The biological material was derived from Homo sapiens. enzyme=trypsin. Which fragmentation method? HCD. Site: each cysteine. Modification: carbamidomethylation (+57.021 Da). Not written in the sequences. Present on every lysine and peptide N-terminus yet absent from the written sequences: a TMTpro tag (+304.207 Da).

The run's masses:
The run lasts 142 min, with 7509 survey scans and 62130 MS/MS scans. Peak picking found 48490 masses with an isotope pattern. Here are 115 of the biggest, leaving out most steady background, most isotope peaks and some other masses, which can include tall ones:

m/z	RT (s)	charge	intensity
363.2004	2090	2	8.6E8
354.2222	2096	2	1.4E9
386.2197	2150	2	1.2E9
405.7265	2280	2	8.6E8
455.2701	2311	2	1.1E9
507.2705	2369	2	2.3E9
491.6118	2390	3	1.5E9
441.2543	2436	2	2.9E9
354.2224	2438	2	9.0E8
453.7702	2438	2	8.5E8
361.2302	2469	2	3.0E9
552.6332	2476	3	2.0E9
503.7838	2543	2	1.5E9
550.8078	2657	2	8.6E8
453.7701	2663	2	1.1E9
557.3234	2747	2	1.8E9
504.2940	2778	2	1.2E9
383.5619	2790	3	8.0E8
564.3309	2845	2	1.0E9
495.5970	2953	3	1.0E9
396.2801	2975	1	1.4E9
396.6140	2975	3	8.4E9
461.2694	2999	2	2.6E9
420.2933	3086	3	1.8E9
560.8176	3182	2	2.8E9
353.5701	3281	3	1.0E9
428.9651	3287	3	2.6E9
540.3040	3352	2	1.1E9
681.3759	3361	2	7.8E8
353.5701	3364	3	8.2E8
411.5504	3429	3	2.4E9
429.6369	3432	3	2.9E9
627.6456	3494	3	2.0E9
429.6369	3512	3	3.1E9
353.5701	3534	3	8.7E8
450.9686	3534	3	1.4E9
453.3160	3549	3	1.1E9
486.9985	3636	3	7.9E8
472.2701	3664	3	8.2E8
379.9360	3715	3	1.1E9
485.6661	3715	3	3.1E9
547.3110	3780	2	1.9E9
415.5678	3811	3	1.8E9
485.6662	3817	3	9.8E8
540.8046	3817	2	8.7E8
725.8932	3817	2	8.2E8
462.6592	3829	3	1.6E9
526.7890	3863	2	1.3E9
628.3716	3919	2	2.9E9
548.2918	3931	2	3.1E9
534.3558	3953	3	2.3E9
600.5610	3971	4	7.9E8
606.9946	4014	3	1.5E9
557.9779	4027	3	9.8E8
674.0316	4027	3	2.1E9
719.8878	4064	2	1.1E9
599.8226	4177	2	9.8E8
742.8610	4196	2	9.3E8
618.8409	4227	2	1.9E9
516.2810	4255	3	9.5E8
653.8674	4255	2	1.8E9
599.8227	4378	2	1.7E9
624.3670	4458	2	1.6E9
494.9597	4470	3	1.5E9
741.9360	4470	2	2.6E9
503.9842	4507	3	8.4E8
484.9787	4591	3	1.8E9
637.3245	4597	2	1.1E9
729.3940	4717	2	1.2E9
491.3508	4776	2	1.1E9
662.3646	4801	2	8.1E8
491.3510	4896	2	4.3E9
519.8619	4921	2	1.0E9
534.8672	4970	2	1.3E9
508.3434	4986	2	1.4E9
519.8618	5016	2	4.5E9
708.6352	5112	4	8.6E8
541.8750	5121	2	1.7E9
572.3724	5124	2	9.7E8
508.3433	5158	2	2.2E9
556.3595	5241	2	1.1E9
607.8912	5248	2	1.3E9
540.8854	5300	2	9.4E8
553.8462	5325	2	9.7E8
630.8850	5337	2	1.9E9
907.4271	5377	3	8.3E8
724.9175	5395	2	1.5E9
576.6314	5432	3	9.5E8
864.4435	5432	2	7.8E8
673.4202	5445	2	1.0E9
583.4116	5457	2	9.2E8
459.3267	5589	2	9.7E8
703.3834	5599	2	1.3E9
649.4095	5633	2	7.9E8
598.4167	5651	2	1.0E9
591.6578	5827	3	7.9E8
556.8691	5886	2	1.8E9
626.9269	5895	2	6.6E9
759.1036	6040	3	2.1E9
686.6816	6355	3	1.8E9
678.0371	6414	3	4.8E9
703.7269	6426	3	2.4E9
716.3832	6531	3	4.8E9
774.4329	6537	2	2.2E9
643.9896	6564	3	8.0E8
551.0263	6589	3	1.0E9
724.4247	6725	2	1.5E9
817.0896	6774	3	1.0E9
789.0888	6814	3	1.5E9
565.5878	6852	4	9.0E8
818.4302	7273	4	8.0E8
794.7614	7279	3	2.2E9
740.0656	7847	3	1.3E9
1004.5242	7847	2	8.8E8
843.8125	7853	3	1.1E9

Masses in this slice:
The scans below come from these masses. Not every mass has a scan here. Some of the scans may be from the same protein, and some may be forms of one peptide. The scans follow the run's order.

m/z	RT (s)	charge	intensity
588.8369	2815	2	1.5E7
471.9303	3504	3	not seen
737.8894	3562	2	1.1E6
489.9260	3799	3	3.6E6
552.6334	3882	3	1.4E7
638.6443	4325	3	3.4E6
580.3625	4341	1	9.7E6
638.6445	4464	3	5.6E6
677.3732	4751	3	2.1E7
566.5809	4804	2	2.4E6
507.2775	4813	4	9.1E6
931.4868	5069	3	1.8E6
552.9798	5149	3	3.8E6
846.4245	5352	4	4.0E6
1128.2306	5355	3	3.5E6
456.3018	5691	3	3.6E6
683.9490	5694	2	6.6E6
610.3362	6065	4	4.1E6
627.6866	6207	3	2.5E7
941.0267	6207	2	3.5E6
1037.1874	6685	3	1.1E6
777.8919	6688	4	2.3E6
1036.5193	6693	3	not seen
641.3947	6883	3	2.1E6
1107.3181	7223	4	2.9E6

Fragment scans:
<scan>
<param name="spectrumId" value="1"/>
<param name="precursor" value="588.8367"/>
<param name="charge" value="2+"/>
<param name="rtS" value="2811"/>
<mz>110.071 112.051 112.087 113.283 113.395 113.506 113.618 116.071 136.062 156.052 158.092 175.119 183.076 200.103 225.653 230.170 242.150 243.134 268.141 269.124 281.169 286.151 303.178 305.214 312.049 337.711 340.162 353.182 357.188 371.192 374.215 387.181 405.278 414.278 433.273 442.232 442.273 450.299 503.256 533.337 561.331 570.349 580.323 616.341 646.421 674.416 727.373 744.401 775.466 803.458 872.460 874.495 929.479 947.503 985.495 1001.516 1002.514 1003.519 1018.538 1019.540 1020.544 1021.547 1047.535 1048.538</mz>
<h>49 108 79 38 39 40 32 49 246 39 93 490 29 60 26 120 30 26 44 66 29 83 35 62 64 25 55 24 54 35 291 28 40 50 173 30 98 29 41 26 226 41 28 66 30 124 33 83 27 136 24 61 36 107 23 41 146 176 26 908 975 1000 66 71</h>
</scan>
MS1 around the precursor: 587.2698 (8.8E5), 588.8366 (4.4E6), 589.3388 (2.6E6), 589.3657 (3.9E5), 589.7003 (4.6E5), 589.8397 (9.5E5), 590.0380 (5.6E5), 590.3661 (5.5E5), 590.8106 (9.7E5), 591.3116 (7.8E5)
Peptide candidates:
* QQLEAQR, 99%
From: Homer protein homolog 3 (HOMER3, Q9NSC5)
Annotation: 175.119 y1 | 374.215 y3 | 561.331 b2 | 433.273 b1 | 803.458 b4 | 674.416 b3 | 158.092 y1-NH3 | 744.401 y6 | 286.151 y2-NH3 | 112.087 R-NH3 immonium | 616.341 y5 | 305.214 tag ion | 874.495 b5 | 357.188 y3-NH3 | 503.256 y4 | 405.278 a1 | 371.192 internal QLE | 303.178 y2 | 727.373 y6-NH3 | 442.232 internal QLEA | 646.421 a3 | 580.323 prec-NH3^2+ | 775.466 a4 | 533.337 a2 | 353.182 internal QLE-H2O

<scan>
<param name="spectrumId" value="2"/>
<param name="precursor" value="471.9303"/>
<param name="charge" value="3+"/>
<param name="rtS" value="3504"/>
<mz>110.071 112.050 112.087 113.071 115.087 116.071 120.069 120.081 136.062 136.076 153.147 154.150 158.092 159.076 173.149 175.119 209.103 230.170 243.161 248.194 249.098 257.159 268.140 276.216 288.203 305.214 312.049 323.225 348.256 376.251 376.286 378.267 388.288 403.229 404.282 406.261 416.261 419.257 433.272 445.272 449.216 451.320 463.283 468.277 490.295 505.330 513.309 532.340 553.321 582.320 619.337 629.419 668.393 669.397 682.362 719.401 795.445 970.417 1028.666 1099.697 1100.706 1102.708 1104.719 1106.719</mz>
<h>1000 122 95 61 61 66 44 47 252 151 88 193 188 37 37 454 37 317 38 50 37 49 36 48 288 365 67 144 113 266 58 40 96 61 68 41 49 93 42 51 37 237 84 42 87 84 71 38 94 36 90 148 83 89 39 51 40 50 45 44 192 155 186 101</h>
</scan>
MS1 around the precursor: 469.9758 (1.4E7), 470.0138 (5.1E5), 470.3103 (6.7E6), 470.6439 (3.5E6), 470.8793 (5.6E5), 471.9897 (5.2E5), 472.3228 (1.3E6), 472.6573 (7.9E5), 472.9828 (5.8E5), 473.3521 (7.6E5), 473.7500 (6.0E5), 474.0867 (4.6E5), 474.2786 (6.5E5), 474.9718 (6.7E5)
Peptide candidates:
* NAELEHQLR, 99%
From: Homer protein homolog 3 (HOMER3, Q9NSC5)
Annotation: 110.071 H immonium | 175.119 y1 | 305.214 tag ion | 288.203 y2 | 158.092 y1-NH3 | 112.087 R-NH3 immonium | 553.321 y4 | 419.257 b1 | 619.337 b3 | 490.295 b2 | 416.261 y3 | 795.445 y6 | 682.362 y5

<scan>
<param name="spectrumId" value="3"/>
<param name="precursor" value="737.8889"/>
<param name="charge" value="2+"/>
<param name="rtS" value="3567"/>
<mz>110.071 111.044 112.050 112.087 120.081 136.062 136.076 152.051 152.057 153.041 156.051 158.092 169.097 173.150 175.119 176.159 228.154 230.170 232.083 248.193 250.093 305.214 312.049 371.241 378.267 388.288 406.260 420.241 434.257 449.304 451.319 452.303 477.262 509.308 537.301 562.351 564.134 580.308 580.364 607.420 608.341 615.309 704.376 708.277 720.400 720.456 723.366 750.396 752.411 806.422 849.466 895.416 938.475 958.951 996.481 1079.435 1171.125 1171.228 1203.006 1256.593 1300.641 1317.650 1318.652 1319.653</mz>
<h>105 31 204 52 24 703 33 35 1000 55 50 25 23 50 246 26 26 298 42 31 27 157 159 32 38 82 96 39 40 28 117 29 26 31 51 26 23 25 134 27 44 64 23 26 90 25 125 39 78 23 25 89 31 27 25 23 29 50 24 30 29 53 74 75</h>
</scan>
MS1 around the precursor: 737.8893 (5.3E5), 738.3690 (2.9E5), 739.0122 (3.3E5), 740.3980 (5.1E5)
Peptide candidates:
* TMADGN[+0.9840]EK, 98%
From: 14-3-3 protein eta (YWHAH, Q04917)
Annotation: 305.214 tag ion | 580.364 y2 | 723.366 b4 | 451.319 y1 | 406.260 b1 | 895.416 b6 | 752.411 y4 | 537.301 b2 | 608.341 b3 | 378.267 a1 | 938.475 y6 | 509.308 a2 | 562.351 y2-H2O

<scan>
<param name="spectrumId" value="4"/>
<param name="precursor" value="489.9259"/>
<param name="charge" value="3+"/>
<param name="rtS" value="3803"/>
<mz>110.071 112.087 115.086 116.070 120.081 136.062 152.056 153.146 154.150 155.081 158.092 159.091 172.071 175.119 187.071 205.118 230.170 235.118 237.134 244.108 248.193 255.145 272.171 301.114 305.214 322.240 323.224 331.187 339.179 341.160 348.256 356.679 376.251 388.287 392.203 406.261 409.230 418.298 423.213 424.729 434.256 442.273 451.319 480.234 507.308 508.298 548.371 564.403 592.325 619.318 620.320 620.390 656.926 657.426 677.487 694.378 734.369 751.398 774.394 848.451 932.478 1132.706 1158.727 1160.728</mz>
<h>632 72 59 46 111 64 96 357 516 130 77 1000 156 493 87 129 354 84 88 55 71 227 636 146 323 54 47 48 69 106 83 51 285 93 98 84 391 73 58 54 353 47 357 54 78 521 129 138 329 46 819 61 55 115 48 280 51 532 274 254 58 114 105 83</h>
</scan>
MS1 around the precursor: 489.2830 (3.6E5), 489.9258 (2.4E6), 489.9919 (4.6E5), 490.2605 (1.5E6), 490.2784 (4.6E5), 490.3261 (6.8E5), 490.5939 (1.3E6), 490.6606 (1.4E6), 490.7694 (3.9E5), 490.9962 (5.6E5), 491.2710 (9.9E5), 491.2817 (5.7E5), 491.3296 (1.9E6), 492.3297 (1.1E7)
Peptide candidates:
* EGEPGWVHPR, 99%
From: Galactosylgalactosylxylosylprotein 3-beta-glucuronosyltransferase 3 (B3GAT3, O94766)
Annotation: 159.091 W immonium | 620.320 b3 | 272.171 y2 | 110.071 H immonium | 751.398 y6 | 508.298 y4 | 175.119 y1 | 409.230 y3 | 434.256 b1 | 592.325 a3 | 305.214 tag ion | 694.378 y5 | 774.394 b5 | 848.451 y7 | 255.145 y2-NH3 | 155.081 internal PG | 205.118 y3^2+ | 341.160 internal PGW | 392.203 y3-NH3 | 237.134 internal VH | 187.071 internal GE | 406.261 a1 | 235.118 internal HP | 158.092 y1-NH3 | 112.087 R-NH3 immonium | 339.179 y5-NH3^2+ | 423.213 internal WVH | 244.108 internal GW | 480.234 internal GWVH | 424.729 y7^2+ | 734.369 y6-NH3

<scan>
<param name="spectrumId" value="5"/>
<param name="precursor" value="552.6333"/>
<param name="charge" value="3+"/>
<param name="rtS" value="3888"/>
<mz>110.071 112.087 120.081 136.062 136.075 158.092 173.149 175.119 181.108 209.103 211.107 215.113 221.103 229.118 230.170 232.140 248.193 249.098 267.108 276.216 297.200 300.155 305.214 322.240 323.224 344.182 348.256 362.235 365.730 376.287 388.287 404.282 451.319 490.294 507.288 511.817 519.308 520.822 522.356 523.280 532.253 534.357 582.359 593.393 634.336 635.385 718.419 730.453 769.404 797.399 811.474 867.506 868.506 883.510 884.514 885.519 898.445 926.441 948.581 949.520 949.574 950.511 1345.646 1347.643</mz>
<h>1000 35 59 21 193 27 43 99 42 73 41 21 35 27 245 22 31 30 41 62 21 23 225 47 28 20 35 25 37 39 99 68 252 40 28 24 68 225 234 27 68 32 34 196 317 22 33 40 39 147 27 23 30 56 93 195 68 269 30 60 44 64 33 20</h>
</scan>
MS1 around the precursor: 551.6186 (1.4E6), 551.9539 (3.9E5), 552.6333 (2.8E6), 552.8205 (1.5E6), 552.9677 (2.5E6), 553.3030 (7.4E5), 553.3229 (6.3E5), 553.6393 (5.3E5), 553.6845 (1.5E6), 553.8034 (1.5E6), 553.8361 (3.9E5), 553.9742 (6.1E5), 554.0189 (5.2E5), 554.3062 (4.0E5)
Peptide candidates:
* VDDYEHAAK, 99%
From: mRNA cap guanine-N(7) methyltransferase (RNMT, O43148)
Annotation: 110.071 H immonium | 634.336 b3 | 926.441 b5 | 451.319 y1 | 522.356 y2 | 305.214 tag ion | 593.393 y3 | 136.075 Y immonium | 797.399 b4 | 209.103 internal HA | 898.445 a5 | 404.282 b1 | 519.308 b2 | 532.253 b6^2+ | 181.108 internal HA-CO | 267.108 internal EH | 730.453 y4 | 769.404 a4 | 376.287 a1 | 365.730 y4^2+ | 249.098 internal EH-H2O | 297.200 y3^2+

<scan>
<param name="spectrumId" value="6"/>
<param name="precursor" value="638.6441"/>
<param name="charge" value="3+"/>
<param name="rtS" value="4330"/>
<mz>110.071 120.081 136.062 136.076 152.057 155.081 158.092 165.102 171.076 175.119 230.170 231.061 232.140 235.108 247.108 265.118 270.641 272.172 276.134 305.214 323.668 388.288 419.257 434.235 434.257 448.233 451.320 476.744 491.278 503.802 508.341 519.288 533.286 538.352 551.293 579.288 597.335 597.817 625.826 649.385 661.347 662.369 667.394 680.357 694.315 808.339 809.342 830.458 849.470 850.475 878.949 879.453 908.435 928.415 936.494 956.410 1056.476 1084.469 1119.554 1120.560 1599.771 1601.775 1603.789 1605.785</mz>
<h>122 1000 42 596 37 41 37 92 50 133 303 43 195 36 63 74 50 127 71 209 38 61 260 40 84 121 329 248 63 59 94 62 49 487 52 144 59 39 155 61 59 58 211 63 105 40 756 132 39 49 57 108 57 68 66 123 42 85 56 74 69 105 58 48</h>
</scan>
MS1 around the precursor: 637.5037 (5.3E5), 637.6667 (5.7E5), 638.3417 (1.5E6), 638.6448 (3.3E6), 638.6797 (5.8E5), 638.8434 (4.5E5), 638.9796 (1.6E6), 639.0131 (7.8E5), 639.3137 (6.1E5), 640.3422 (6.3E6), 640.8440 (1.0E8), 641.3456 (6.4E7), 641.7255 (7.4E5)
Peptide candidates:
* NCN[+0.9840]DFQYESK, 99%
From: 14-3-3 protein eta (YWHAH, Q04917)
Annotation: 120.081 F immonium | 809.342 b4 | 136.076 Y immonium | 538.352 y2 | 451.320 y1 | 419.257 b1 | 667.394 y3 | 305.214 tag ion | 579.288 b2 | 830.458 y4 | 956.410 b5 | 694.315 b3 | 1084.469 b6 | 276.134 internal FQ | 928.415 a5 | 649.385 y3-H2O | 551.293 a2 | 231.061 internal N[+0.9840]D | 1056.476 a6

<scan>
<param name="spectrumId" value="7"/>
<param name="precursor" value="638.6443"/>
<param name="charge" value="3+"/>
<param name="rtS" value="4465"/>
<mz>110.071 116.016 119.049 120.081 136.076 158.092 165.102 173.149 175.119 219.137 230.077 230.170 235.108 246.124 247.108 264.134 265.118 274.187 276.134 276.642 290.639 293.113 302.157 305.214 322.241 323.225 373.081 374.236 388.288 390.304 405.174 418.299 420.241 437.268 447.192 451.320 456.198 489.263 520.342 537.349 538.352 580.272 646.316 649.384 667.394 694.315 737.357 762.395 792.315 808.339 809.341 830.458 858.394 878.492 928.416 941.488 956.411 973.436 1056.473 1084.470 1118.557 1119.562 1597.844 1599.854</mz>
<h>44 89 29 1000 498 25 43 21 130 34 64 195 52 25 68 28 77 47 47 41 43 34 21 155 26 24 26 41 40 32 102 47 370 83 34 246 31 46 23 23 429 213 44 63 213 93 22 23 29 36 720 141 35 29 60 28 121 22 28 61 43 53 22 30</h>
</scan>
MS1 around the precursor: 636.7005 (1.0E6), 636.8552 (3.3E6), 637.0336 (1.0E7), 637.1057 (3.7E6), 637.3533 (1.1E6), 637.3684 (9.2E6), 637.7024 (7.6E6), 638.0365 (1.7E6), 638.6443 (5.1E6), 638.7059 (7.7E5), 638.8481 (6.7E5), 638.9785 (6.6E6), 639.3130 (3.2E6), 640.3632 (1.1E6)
Same precursor as scan 6, but 2 min later. A modification may sit on another residue here, which would move the fragments between the two sites. The peaks in common include scan 6's b3, b4, b5, b6, y1, y2, y3 and y4.
Peptide candidates:
* N[+0.9840]CNDFQYESK, 99%
From: 14-3-3 protein eta (YWHAH, Q04917)
Annotation: 120.081 F immonium | 809.341 b4 | 136.076 Y immonium | 538.352 y2 | 420.241 b1 | 451.320 y1 | 580.272 b2 | 667.394 y3 | 305.214 tag ion | 830.458 y4 | 956.411 b5 | 694.315 b3 | 265.118 internal YE-CO | 230.077 internal ND | 649.384 y3-H2O | 1084.470 b6 | 928.416 a5 | 276.134 internal FQ | 293.113 internal YE | 792.315 b4-NH3 | 1056.473 a6 | 941.488 y5-NH3 | 520.342 y2-H2O

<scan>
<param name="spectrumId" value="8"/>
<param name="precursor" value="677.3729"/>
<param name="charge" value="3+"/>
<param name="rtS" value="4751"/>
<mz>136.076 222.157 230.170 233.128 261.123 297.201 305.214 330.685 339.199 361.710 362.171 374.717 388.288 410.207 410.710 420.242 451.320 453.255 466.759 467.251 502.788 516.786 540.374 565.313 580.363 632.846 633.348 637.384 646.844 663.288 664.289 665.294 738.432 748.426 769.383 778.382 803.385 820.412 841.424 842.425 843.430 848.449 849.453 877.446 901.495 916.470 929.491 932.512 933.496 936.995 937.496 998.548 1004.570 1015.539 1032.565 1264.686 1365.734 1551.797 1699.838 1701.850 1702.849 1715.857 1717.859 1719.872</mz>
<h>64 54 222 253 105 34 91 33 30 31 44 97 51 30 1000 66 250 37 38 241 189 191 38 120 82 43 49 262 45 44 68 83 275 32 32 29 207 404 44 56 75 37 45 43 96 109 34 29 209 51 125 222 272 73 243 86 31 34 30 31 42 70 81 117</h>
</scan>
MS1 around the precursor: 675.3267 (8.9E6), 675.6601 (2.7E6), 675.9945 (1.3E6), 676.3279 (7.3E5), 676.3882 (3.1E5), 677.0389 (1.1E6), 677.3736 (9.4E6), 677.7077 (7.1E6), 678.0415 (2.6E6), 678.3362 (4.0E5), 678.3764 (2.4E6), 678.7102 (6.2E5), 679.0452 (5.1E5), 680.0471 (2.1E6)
Peptide candidates:
* DREDLVPYTGEK, 99%
From: Tropomodulin-1 (TMOD1, P28289)
Annotation: 410.710 b4^2+ | 820.412 b4 | 738.432 y4 | 1004.570 a6 | 637.384 y3 | 233.128 internal PY-CO | 451.320 y1 | 1032.565 b6 | 467.251 b5^2+ | 998.548 y6 | 933.496 b5 | 803.385 b4-NH3 | 516.786 b6^2+ | 565.313 b7^2+ | 916.470 b5-NH3 | 261.123 internal PY | 901.495 y5 | 305.214 tag ion | 580.363 y2 | 1015.539 b6-NH3 | 420.242 b1 | 136.076 Y immonium | 646.844 b8^2+ | 362.171 internal PYT

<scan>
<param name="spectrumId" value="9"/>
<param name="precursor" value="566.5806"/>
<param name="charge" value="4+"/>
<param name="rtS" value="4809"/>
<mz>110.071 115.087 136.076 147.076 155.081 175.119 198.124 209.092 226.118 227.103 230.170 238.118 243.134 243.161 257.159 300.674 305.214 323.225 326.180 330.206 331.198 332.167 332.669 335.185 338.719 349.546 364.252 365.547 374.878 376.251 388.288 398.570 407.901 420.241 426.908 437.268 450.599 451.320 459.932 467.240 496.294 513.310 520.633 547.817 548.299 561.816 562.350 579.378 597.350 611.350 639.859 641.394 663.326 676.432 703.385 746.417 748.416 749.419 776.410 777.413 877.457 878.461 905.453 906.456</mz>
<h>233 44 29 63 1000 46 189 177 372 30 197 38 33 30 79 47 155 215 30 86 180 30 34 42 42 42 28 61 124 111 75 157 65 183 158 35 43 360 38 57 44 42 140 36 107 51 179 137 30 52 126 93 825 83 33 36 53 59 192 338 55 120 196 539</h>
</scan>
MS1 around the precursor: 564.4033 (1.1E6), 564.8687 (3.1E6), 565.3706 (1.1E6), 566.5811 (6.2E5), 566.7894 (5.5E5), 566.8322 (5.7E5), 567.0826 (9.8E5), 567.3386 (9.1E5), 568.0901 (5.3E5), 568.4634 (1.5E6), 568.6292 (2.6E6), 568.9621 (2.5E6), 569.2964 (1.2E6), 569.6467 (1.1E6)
Peptide candidates: unknown

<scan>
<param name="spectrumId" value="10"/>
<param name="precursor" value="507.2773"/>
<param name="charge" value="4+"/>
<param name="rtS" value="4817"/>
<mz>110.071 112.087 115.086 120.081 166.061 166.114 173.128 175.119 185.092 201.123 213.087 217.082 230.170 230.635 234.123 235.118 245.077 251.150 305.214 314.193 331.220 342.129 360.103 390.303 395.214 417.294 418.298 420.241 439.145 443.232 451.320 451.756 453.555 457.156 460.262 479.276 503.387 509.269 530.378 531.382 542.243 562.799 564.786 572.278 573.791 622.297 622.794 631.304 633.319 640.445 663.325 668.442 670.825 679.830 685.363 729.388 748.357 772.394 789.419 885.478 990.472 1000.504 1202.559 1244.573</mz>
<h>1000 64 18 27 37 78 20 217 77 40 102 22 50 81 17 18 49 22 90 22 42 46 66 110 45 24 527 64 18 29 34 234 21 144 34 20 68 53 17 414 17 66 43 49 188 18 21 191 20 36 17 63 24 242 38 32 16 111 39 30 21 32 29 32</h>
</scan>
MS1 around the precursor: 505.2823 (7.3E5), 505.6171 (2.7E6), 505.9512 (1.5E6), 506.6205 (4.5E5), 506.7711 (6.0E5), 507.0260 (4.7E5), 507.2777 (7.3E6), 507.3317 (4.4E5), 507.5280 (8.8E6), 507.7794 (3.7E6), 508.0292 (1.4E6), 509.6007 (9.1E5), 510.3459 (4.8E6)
Peptide candidates:
* LIHPDEDISLEERR, 99%
From: BUB3-interacting and GLEBS motif-containing protein ZNF207 (ZNF207, O43670)
Annotation: 110.071 H immonium | 418.298 b1 | 531.382 b2 | 679.830 y11^2+ | 451.756 y7^2+ | 175.119 y1 | 631.304 y10^2+ | 573.791 y9^2+ | 457.156 internal PDED | 772.394 y6-NH3 | 390.303 a1 | 213.087 internal PD | 305.214 tag ion | 230.635 y3^2+ | 166.114 y2^2+ | 185.092 internal PD-CO | 503.387 a2 | 562.799 b7^2+ | 360.103 internal DED | 112.087 R-NH3 immonium | 668.442 b3 | 509.269 y8^2+ | 245.077 internal DE | 572.278 y4-NH3 | 342.129 internal PDE | 395.214 y6^2+ | 564.786 y9-H2O^2+ | 331.220 y2 | 201.123 internal IS | 789.419 y6 | 685.363 y5-NH3 | 640.445 a3 | 460.262 y3 | 1244.573 y10-NH3 | 1000.504 y8-NH3 | 885.478 y7-NH3 | 443.232 y3-NH3 | 670.825 y11-H2O^2+ | 217.082 internal DE-CO | 251.150 internal IH | 314.193 y2-NH3 | 453.555 y11^3+ | 622.794 y10-NH3^2+ | 173.128 internal IS-CO | 622.297 y10-H2O^2+ | 235.118 internal HP | 748.357 y12^2+

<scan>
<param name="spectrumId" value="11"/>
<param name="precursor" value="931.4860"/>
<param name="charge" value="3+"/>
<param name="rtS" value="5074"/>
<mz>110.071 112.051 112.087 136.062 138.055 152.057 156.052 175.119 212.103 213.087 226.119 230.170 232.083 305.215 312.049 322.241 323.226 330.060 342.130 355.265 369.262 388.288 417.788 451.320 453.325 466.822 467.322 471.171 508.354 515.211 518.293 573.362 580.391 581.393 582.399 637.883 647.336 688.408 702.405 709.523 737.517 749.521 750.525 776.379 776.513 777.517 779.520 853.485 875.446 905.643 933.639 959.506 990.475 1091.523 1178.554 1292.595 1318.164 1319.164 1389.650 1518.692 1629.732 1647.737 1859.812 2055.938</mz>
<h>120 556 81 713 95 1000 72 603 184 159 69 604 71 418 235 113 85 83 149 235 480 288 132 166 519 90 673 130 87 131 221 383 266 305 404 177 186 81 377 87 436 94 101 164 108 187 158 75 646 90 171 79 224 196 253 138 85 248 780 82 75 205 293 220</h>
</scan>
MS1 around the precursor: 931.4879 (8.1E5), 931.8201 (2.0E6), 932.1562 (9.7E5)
Peptide candidates:
* KPVPDEEPNSTDVEETLER, 99%
From: Tropomodulin-1 (TMOD1, P28289)
Annotation: 1389.650 y12 | 467.322 b3^2+ | 875.446 y7 | 175.119 y1 | 369.262 b1^2+ | 737.517 b1 | 305.215 tag ion | 573.362 b5^2+ | 702.405 b7^2+ | 1859.812 y16 | 1178.554 y10 | 990.475 y8 | 518.293 y4 | 2055.938 y18 | 1647.737 y14 | 1091.523 y9 | 647.336 y5 | 212.103 internal PN | 637.883 b6^2+ | 933.639 b3 | 776.379 y6 | 213.087 internal PD | 342.130 internal PDE | 1292.595 y11 | 417.788 b2^2+ | 515.211 internal PNSTD | 471.171 internal PDEE | 905.643 a3 | 709.523 a1 | 1518.692 y13 | 112.087 R-NH3 immonium | 959.506 b12^2+ | 1629.732 y14-H2O

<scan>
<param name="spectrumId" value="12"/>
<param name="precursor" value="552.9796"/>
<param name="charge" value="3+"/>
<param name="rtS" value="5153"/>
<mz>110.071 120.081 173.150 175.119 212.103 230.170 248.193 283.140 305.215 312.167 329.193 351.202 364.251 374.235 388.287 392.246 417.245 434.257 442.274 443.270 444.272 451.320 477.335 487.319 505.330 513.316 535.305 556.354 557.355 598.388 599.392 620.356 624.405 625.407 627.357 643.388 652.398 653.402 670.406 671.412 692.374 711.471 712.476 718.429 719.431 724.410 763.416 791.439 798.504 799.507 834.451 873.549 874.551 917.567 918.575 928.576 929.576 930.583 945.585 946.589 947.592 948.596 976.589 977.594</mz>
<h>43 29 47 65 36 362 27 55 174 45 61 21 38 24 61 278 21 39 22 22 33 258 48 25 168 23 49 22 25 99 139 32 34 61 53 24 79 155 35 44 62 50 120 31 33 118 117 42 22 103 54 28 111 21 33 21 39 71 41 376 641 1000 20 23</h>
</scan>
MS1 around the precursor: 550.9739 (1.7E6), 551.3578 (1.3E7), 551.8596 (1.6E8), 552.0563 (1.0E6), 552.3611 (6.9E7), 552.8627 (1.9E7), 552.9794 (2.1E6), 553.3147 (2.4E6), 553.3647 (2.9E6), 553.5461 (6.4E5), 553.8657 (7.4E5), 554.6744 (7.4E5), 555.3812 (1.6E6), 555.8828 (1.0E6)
Peptide candidates:
* ETIDAVPNAIPGR, 90%
From: BUB3-interacting and GLEBS motif-containing protein ZNF207 (ZNF207, O43670)
Annotation: 305.215 tag ion | 724.410 y7 | 763.416 b4 | 175.119 y1 | 329.193 y3 | 834.451 b5 | 627.357 y6 | 535.305 b2 | 312.167 y3-NH3 | 434.257 b1 | 513.316 y5 | 442.274 y4

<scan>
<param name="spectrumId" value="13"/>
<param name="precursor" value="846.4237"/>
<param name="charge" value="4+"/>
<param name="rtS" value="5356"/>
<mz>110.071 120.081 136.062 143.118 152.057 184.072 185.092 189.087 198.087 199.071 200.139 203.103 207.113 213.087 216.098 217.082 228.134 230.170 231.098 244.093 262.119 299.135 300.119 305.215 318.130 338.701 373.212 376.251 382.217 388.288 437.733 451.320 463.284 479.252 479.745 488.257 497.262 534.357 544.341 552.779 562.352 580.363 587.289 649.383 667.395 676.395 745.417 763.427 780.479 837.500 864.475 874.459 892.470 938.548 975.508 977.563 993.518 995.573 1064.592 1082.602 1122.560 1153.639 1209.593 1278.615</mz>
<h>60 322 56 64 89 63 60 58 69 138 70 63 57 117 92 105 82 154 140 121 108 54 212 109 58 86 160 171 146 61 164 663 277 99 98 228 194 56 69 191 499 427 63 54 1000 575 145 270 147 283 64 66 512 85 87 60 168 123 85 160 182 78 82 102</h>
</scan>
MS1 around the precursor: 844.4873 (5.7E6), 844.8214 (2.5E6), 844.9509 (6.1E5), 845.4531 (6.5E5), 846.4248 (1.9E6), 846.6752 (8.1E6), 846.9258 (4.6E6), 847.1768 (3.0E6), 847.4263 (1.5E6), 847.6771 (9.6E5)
Peptide candidates:
* ASVNSETESSFNINENTTASGTGLSEK, 99%
From: mRNA cap guanine-N(7) methyltransferase (RNMT, O43148)
Annotation: 667.395 y3 | 451.320 y1 | 676.395 b4 | 892.470 b6 | 562.352 b3 | 580.363 y2 | 120.081 F immonium | 837.500 y5 | 463.284 b2 | 763.427 b5 | 300.119 internal SET-H2O | 1122.560 b8 | 376.251 b1 | 993.518 b7 | 1082.602 y8 | 780.479 y4 | 745.417 b5-H2O | 231.098 internal ET | 199.071 internal SE-H2O | 995.573 y7 | 244.093 internal NE | 213.087 internal ET-H2O | 305.215 tag ion | 262.119 internal FN | 217.082 internal SE | 1278.615 b10-H2O | 216.098 internal NT | 975.508 b7-H2O | 1064.592 y8-H2O | 938.548 y6 | 228.134 internal NI | 1209.593 b9 | 1153.639 y9 | 200.139 internal NI-CO | 544.341 b3-H2O | 198.087 internal NT-H2O | 874.459 b6-H2O | 864.475 a6 | 203.103 internal TT | 185.092 internal TT-H2O | 977.563 y7-H2O | 318.130 internal SET | 189.087 internal SE-CO | 534.357 a3 | 649.383 y3-H2O

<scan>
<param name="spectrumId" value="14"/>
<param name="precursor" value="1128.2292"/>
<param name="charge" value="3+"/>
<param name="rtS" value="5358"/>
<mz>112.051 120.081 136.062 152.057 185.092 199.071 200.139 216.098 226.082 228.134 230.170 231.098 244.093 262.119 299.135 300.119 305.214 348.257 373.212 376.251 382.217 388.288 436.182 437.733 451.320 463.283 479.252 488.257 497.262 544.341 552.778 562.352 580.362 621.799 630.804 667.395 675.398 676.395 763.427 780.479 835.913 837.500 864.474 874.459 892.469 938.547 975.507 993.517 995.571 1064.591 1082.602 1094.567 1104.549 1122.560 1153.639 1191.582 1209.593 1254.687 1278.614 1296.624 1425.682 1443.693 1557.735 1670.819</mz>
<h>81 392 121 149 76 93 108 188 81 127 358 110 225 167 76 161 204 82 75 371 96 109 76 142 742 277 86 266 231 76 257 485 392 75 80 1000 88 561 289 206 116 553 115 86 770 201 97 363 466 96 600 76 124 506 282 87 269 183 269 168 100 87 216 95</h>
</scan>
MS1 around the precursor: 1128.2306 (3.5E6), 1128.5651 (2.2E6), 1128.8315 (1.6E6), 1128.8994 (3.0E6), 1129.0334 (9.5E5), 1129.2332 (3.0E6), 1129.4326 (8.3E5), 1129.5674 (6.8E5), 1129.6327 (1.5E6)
The same neutral mass as scan 13, at another charge and at about the same time. Shared peaks include scan 13's y2, y3, y4, y5, y6, y7, y8 and y9.
Peptide candidates:
* ASVNSETESSFNINENTTASGTGLSEK, 99%
From: mRNA cap guanine-N(7) methyltransferase (RNMT, O43148)
Annotation: 667.395 y3 | 892.469 b6 | 451.320 y1 | 1082.602 y8 | 676.395 b4 | 837.500 y5 | 1122.560 b8 | 562.352 b3 | 995.571 y7 | 120.081 F immonium | 580.362 y2 | 376.251 b1 | 993.517 b7 | 763.427 b5 | 1153.639 y9 | 463.283 b2 | 1278.614 b10-H2O | 1209.593 b9 | 244.093 internal NE | 1557.735 b12 | 780.479 y4 | 305.214 tag ion | 938.547 y6 | 216.098 internal NT | 1254.687 y10 | 1296.624 b10 | 262.119 internal FN | 228.134 internal NI | 1104.549 b8-H2O | 864.474 a6 | 231.098 internal ET | 200.139 internal NI-CO | 1425.682 b11-H2O | 975.507 b7-H2O | 1064.591 y8-H2O | 1670.819 b13 | 1443.693 b11 | 1191.582 b9-H2O | 874.459 b6-H2O | 348.257 a1 | 226.082 internal NE-H2O | 436.182 internal SSFN | 544.341 b3-H2O | 1094.567 a8

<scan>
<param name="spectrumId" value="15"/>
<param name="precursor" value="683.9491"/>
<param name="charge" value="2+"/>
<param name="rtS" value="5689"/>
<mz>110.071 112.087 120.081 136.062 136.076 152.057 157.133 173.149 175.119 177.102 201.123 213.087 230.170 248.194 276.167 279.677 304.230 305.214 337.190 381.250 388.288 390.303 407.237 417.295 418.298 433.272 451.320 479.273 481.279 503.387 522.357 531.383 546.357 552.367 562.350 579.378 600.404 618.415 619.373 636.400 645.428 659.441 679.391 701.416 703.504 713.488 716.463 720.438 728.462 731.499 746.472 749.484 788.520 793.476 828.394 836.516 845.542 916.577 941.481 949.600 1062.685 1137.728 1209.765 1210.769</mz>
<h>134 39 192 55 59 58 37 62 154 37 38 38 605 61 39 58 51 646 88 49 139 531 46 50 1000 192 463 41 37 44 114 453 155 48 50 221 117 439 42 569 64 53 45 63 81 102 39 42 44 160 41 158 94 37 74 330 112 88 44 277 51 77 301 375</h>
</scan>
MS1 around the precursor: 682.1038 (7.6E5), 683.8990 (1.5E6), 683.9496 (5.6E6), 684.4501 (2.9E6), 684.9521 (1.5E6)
Peptide candidates:
* IISIGGAK, 85%
* LISIGGAK, 10%
From: Homer protein homolog 3 (HOMER3, Q9NSC5) (or a close relative)
Annotation, taking the likeliest candidate: 418.298 b1 | 305.214 tag ion | 636.400 y4 | 390.303 a1 | 451.320 y1 | 531.383 b2 | 618.415 b3 | 836.516 y6 | 949.600 y7 | 579.378 y3 | 731.499 b4 | 749.484 y5 | 600.404 b3-H2O | 522.357 y2 | 845.542 b6 | 713.488 b4-H2O | 788.520 b5 | 916.577 b7 | 703.504 a4 | 562.350 y3-NH3 | 503.387 a2 | 619.373 y4-NH3 | 201.123 internal IS

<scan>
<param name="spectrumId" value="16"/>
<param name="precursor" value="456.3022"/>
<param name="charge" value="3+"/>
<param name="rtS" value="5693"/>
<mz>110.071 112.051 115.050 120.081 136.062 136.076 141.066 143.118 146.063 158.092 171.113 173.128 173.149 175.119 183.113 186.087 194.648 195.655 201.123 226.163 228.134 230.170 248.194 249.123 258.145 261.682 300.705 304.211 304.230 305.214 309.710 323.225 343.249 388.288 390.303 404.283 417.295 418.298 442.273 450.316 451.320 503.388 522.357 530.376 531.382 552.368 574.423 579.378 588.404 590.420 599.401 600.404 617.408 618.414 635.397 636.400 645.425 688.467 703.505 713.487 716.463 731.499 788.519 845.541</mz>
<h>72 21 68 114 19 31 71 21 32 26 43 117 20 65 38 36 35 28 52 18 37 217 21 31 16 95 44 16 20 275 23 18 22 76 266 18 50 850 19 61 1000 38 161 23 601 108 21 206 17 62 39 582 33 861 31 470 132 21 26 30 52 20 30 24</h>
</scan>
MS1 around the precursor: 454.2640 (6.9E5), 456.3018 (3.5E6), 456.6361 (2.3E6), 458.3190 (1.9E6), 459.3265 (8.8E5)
Same neutral mass as scan 15, at another charge and at about the same time. The peaks in common include that scan's b3, b4, b5, b6, y1, y2, y3 and y4.
Peptide candidates:
* IISIGGAK, 85%
* LISIGGAK, 10%
From: Homer protein homolog 3 (HOMER3, Q9NSC5) (or a close relative)
Annotation, taking the likeliest candidate: 451.320 y1 | 618.414 b3 | 418.298 b1 | 531.382 b2 | 600.404 b3-H2O | 636.400 y4 | 305.214 tag ion | 390.303 a1 | 579.378 y3 | 522.357 y2 | 173.128 internal IS-CO | 261.682 y2^2+ | 115.050 internal GG | 590.420 a3 | 201.123 internal IS | 171.113 internal IG | 503.388 a2 | 183.113 internal IS-H2O | 228.134 internal IGG | 186.087 internal GGA | 788.519 b5 | 713.487 b4-H2O | 703.505 a4 | 845.541 b6 | 143.118 internal IG-CO | 731.499 b4 | 226.163 y1^2+ | 258.145 internal SIG

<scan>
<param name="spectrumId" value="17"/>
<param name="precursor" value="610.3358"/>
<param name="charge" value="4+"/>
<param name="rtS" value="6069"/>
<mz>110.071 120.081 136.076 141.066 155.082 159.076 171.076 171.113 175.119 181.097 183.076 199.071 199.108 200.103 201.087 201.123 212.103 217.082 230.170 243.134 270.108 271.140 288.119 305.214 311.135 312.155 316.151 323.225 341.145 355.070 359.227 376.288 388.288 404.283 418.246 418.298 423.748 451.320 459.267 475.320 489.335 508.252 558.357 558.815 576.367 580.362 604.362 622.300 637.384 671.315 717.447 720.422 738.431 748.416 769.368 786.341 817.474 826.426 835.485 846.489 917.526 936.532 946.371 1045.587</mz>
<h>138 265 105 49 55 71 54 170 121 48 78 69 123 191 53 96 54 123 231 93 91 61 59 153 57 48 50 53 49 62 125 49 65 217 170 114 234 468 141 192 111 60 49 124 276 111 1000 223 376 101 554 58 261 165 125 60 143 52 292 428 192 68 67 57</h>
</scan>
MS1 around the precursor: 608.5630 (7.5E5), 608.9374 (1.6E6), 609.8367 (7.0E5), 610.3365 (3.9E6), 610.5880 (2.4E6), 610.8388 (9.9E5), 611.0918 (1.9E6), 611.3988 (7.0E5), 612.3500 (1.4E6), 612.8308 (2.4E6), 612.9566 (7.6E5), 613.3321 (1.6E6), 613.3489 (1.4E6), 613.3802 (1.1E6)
Peptide candidates:
* VAELEAQAASEVTPTGEK, 99%
From: Homer protein homolog 3 (HOMER3, Q9NSC5)
Annotation: 604.362 b3 | 717.447 b4 | 451.320 y1 | 846.489 b5 | 637.384 y3 | 835.485 y5 | 576.367 a3 | 738.431 y4 | 404.283 b1 | 917.526 b6 | 475.320 b2 | 200.103 internal AQ | 171.113 internal TP-CO | 418.246 y5^2+ | 305.214 tag ion | 817.474 y5-H2O | 199.108 internal TP | 217.082 internal SE | 580.362 y2 | 201.123 internal VT | 243.134 internal EL | 270.108 internal ASE-H2O | 183.076 internal AE-H2O | 159.076 internal AS | 199.071 internal SE-H2O | 936.532 y6 | 271.140 internal AQA | 288.119 internal ASE | 720.422 y4-H2O | 1045.587 b7 | 201.087 internal AE | 316.151 internal SEV | 141.066 internal AS-H2O | 376.288 a1 | 181.097 internal TP-H2O

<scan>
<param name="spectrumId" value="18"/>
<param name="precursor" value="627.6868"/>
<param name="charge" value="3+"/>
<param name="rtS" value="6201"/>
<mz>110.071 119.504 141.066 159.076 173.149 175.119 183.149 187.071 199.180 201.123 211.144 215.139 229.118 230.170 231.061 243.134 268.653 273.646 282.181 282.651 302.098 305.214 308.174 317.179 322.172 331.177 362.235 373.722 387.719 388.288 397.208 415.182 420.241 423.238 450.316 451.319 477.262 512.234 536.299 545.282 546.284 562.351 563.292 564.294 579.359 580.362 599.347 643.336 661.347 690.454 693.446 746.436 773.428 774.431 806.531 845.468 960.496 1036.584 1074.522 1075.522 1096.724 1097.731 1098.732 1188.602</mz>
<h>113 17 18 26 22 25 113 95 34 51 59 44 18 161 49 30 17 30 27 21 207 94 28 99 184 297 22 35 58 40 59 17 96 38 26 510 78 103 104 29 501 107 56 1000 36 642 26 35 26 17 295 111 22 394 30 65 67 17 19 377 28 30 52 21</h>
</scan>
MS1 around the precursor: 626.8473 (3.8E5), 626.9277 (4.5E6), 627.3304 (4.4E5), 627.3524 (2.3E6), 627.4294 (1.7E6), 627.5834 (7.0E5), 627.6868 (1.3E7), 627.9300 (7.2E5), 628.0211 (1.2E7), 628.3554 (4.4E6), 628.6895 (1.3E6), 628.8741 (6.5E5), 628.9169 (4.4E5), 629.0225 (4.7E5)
Peptide candidates:
* DGSPIADDLLEK, 99%
From: Neurolysin, mitochondrial (NLN, Q9BYT8)
Annotation: 564.294 b3 | 580.362 y2 | 451.319 y1 | 546.284 b3-H2O | 774.431 b5 | 1075.522 b8 | 693.446 y3 | 302.098 internal ADD | 183.149 internal PI-CO | 746.436 a5 | 562.351 y2-H2O | 536.299 a3 | 512.234 internal PIADD | 420.241 b1 | 187.071 internal AD | 305.214 tag ion | 477.262 b2 | 960.496 b7 | 845.468 b6 | 397.208 internal PIAD | 211.144 internal PI | 201.123 internal DL-CO | 231.061 internal DD | 215.139 internal LE-CO | 643.336 b4-H2O | 243.134 internal LE | 806.531 y4 | 282.181 internal PIA | 661.347 b4 | 159.076 internal AD-CO | 1188.602 b9 | 229.118 internal DL | 415.182 internal IADD | 1036.584 y6

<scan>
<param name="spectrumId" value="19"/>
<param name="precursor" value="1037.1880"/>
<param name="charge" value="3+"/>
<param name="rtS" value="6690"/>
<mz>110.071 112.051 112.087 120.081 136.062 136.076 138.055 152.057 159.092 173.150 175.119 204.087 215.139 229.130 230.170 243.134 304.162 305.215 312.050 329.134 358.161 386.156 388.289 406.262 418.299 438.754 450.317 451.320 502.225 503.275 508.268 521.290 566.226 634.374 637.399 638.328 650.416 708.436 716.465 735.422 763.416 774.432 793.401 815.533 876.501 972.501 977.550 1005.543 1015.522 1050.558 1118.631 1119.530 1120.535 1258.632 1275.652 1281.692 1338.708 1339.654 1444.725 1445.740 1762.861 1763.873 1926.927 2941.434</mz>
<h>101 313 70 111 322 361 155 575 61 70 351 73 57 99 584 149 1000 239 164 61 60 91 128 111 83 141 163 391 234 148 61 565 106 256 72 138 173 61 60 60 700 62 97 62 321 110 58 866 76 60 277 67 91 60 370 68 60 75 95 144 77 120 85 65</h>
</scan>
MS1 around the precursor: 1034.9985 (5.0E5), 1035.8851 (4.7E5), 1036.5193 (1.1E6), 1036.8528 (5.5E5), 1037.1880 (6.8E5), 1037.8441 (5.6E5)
Peptide candidates:
* TDIELEIYGMEGIPEKDM[+15.9949]DER picked at isotope +2, 98%
From: BUB3-interacting and GLEBS motif-containing protein ZNF207 (ZNF207, O43670)
Annotation: 304.162 y2 | 1005.543 b6 | 763.416 b4 | 521.290 b2 | 1275.652 y8-CH4SO | 136.076 Y immonium | 175.119 y1 | 876.501 b5 | 1118.631 b7 | 634.374 b3 | 305.215 tag ion | 502.225 y4-CH4SO | 243.134 internal IE | 503.275 b2-H2O | 1763.873 y13-CH4SO isotope | 406.262 b1 | 566.226 y4 | 1762.861 y13-CH4SO | 1339.654 y8 | 112.087 R-NH3 immonium | 1281.692 b8 | 774.432 internal PEKD | 735.422 a4 | 358.161 internal DIE | 1338.708 b9 | 977.550 a6 | 215.139 internal IE-CO

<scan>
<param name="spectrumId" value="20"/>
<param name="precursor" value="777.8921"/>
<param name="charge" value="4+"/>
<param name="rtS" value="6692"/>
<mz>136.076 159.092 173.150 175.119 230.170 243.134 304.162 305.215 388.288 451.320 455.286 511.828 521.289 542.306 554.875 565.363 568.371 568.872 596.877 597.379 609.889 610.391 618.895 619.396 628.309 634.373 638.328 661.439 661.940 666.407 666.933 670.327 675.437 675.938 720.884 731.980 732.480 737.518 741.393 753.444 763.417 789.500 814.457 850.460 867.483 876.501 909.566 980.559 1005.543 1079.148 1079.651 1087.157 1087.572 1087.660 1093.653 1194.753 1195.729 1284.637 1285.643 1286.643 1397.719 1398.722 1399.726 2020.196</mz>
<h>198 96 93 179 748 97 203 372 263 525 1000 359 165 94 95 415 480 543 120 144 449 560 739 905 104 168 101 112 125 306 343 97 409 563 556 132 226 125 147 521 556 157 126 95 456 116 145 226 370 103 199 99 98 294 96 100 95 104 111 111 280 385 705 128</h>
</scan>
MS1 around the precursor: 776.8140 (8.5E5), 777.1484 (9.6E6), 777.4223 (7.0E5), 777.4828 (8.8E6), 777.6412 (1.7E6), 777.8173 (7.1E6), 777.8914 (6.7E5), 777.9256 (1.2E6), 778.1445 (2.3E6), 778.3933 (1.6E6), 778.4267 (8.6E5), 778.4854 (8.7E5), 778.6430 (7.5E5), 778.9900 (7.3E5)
Peptide candidates:
* TDIELEIYGMEGIPEKDM[+15.9949]DER picked at isotope +1, 65%
* TDIELEIYGMEGIP[+15.9949]EKDMDER picked at isotope +1, 20%
* TDIELEIYGM[+15.9949]EGIPEKDMDER picked at isotope +1, 5%
From: BUB3-interacting and GLEBS motif-containing protein ZNF207 (ZNF207, O43670)
Annotation, taking the likeliest candidate: 763.417 b4 | 305.215 tag ion | 1005.543 b6 | 304.162 y2 | 136.076 Y immonium | 175.119 y1 | 634.373 b3 | 521.289 b2 | 876.501 b5 | 638.328 y8-CH4SO^2+ | 670.327 y8^2+

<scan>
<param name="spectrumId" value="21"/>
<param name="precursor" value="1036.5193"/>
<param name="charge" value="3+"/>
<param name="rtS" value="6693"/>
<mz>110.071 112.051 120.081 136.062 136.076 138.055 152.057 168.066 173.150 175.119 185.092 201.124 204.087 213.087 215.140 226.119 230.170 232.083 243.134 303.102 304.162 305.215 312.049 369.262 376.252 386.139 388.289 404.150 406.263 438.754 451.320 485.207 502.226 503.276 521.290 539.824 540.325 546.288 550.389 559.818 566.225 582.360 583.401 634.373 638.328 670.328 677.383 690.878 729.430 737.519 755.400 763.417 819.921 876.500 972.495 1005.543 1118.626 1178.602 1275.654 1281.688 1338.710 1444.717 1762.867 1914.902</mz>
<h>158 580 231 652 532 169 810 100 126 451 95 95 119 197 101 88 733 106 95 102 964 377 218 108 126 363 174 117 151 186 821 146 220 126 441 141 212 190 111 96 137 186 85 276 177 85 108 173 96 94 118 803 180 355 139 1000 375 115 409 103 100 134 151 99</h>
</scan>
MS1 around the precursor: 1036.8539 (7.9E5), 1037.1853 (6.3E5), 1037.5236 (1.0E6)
Peptide candidates:
* TDIELEIYGMEGIPEKDM[+15.9949]DER, 98%
From: BUB3-interacting and GLEBS motif-containing protein ZNF207 (ZNF207, O43670)
Annotation: 1005.543 b6 | 304.162 y2 | 763.417 b4 | 136.076 Y immonium | 175.119 y1 | 521.290 b2 | 1275.654 y8-CH4SO | 305.215 tag ion | 1118.626 b7 | 876.500 b5 | 634.373 b3 | 502.226 y4-CH4SO | 638.328 y8-CH4SO^2+ | 406.263 b1 | 1762.867 y13-CH4SO | 566.225 y4 | 503.276 b2-H2O | 1178.602 y7-CH4SO | 677.383 internal EKD | 1281.688 b8 | 1338.710 b9 | 670.328 y8^2+

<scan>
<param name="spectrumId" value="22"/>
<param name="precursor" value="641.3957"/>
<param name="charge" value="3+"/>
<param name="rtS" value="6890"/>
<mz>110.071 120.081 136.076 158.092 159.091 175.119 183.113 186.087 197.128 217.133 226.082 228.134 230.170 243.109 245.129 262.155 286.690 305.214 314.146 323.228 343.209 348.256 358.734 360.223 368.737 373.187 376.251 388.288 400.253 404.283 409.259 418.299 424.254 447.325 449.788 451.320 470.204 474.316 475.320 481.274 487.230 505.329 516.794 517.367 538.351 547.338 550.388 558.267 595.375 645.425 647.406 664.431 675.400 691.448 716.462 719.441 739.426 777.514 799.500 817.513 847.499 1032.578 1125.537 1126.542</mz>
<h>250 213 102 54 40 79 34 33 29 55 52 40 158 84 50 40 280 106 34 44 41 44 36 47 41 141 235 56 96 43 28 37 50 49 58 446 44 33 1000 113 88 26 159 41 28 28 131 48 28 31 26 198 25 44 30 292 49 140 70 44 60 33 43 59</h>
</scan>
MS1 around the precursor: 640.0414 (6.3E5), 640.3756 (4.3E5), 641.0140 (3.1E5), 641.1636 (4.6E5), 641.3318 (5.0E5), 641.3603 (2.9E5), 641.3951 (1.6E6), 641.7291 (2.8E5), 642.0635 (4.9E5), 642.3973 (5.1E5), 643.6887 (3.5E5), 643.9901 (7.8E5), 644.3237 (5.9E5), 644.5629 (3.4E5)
Peptide candidates:
* AVPFQNAILNVK, 99%
From: ADP-ribosylation factor-like protein 15 (ARL15, Q9NXU5)
Annotation: 475.320 b2 | 451.320 y1 | 719.441 b4 | 376.251 b1 | 120.081 F immonium | 664.431 y3 | 373.187 internal PFQ | 777.514 y4 | 550.388 y2 | 305.214 tag ion | 487.230 internal PFQN | 243.109 internal QN | 847.499 b5 | 217.133 internal PF-CO | 158.092 internal NA-CO | 245.129 internal PF | 447.325 a2 | 558.267 internal PFQNA | 691.448 a4 | 348.256 a1 | 228.134 internal LN | 314.146 internal QNA | 1032.578 b7 | 186.087 internal NA | 197.128 internal VP | 647.406 y3-NH3

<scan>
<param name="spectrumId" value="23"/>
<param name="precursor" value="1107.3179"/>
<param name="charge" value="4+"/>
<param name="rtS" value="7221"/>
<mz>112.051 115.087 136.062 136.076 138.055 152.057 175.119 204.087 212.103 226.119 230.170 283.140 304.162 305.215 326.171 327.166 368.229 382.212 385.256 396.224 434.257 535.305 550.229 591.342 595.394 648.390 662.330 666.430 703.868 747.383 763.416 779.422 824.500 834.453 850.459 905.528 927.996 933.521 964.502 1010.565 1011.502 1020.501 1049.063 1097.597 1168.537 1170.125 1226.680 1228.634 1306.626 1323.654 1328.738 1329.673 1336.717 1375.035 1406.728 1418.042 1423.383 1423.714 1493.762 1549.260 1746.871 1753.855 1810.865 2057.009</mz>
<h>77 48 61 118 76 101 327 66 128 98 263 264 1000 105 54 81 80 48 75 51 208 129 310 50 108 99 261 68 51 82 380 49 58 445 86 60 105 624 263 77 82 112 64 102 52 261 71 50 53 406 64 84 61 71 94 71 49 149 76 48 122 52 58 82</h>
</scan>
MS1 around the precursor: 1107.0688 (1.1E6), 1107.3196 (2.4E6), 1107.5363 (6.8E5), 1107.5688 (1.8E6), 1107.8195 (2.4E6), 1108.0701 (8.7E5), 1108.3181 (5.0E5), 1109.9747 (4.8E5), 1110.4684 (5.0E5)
Peptide candidates:
* ETIDAVPNAIPGRTDIELEIYGMEGIPEKDMDER picked at isotope +1, 99%
From: BUB3-interacting and GLEBS motif-containing protein ZNF207 (ZNF207, O43670)
Annotation: 304.162 y2 | 933.521 b6 | 834.453 b5 | 1323.654 y8 | 763.416 b4 | 175.119 y1 | 550.229 y4 | 283.140 internal PNA | 1170.125 b19^2+ | 662.330 y8^2+ | 434.257 b1 | 535.305 b2 | 212.103 internal PN | 1746.871 y28^2+ | 136.076 Y immonium | 1020.501 internal PEKDMD | 927.996 b15^2+ | 305.215 tag ion | 648.390 b3 | 747.383 y10^2+ | 1493.762 y10 | 1049.063 b17^2+ | 1328.738 b10 | 1336.717 b22^2+ | 905.528 a6 | 1810.865 y13 | 1306.626 y8-NH3 | 1753.855 y12 | 396.224 internal PNAI | 1549.260 y24^2+ | 382.212 internal AVPN

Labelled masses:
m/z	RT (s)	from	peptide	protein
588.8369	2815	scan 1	QQLEAQR	HOMER3
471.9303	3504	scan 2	NAELEHQLR	HOMER3
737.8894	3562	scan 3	TMADGN[+0.9840]EK	YWHAH
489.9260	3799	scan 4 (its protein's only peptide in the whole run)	EGEPGWVHPR	B3GAT3 (rests on one peptide)
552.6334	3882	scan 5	VDDYEHAAK	RNMT
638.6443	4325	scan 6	NCN[+0.9840]DFQYESK	YWHAH
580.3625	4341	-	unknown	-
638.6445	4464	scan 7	N[+0.9840]CNDFQYESK	YWHAH
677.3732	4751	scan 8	DREDLVPYTGEK	TMOD1
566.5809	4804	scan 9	unknown	-
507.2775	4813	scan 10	LIHPDEDISLEERR	ZNF207
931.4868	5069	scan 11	KPVPDEEPNSTDVEETLER	TMOD1
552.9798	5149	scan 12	ETIDAVPNAIPGR	ZNF207
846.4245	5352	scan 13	ASVNSETESSFNINENTTASGTGLSEK	RNMT
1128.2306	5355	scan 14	ASVNSETESSFNINENTTASGTGLSEK	RNMT
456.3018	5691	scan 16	IISIGGAK	HOMER3 (or a close relative)
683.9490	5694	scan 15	IISIGGAK	HOMER3 (or a close relative)
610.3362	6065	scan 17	VAELEAQAASEVTPTGEK	HOMER3
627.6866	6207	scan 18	DGSPIADDLLEK	NLN
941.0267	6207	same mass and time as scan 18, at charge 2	DGSPIADDLLEK	NLN
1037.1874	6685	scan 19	TDIELEIYGMEGIPEKDM[+15.9949]DER picked at isotope +2	ZNF207
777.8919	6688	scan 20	TDIELEIYGMEGIPEKDM[+15.9949]DER picked at isotope +1 (site uncertain)	ZNF207
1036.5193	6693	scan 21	TDIELEIYGMEGIPEKDM[+15.9949]DER	ZNF207
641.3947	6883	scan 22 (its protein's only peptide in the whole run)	AVPFQNAILNVK	ARL15 (rests on one peptide)
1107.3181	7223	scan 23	ETIDAVPNAIPGRTDIELEIYGMEGIPEKDMDER picked at isotope +1	ZNF207

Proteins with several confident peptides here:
- Scans 1, 2, 15, 16 and 17: 4 peptides of Homer protein homolog 3 (HOMER3, Q9NSC5). These scans cover residues 50-57, 215-221, 231-248 and 304-312 of its 361 residues. 1 of the peptides could also come from a close relative.
- Scans 3, 6 and 7: 2 peptides of 14-3-3 protein eta (YWHAH, Q04917). These scans cover residues 70-77 and 111-120 of its 246 residues.
- Scans 5, 13 and 14: 2 peptides of mRNA cap guanine-N(7) methyltransferase (RNMT, O43148). These scans cover residues 20-46 and 434-442 of its 476 residues.
- Scans 8 and 11: 2 peptides of Tropomodulin-1 (TMOD1, P28289). These scans cover residues 80-91 and 171-189 of its 359 residues.
- Scans 10, 12, 19, 20, 21 and 23: 4 peptides of BUB3-interacting and GLEBS motif-containing protein ZNF207 (ZNF207, O43670). These scans cover residues 60-93 and 363-376 of its 478 residues.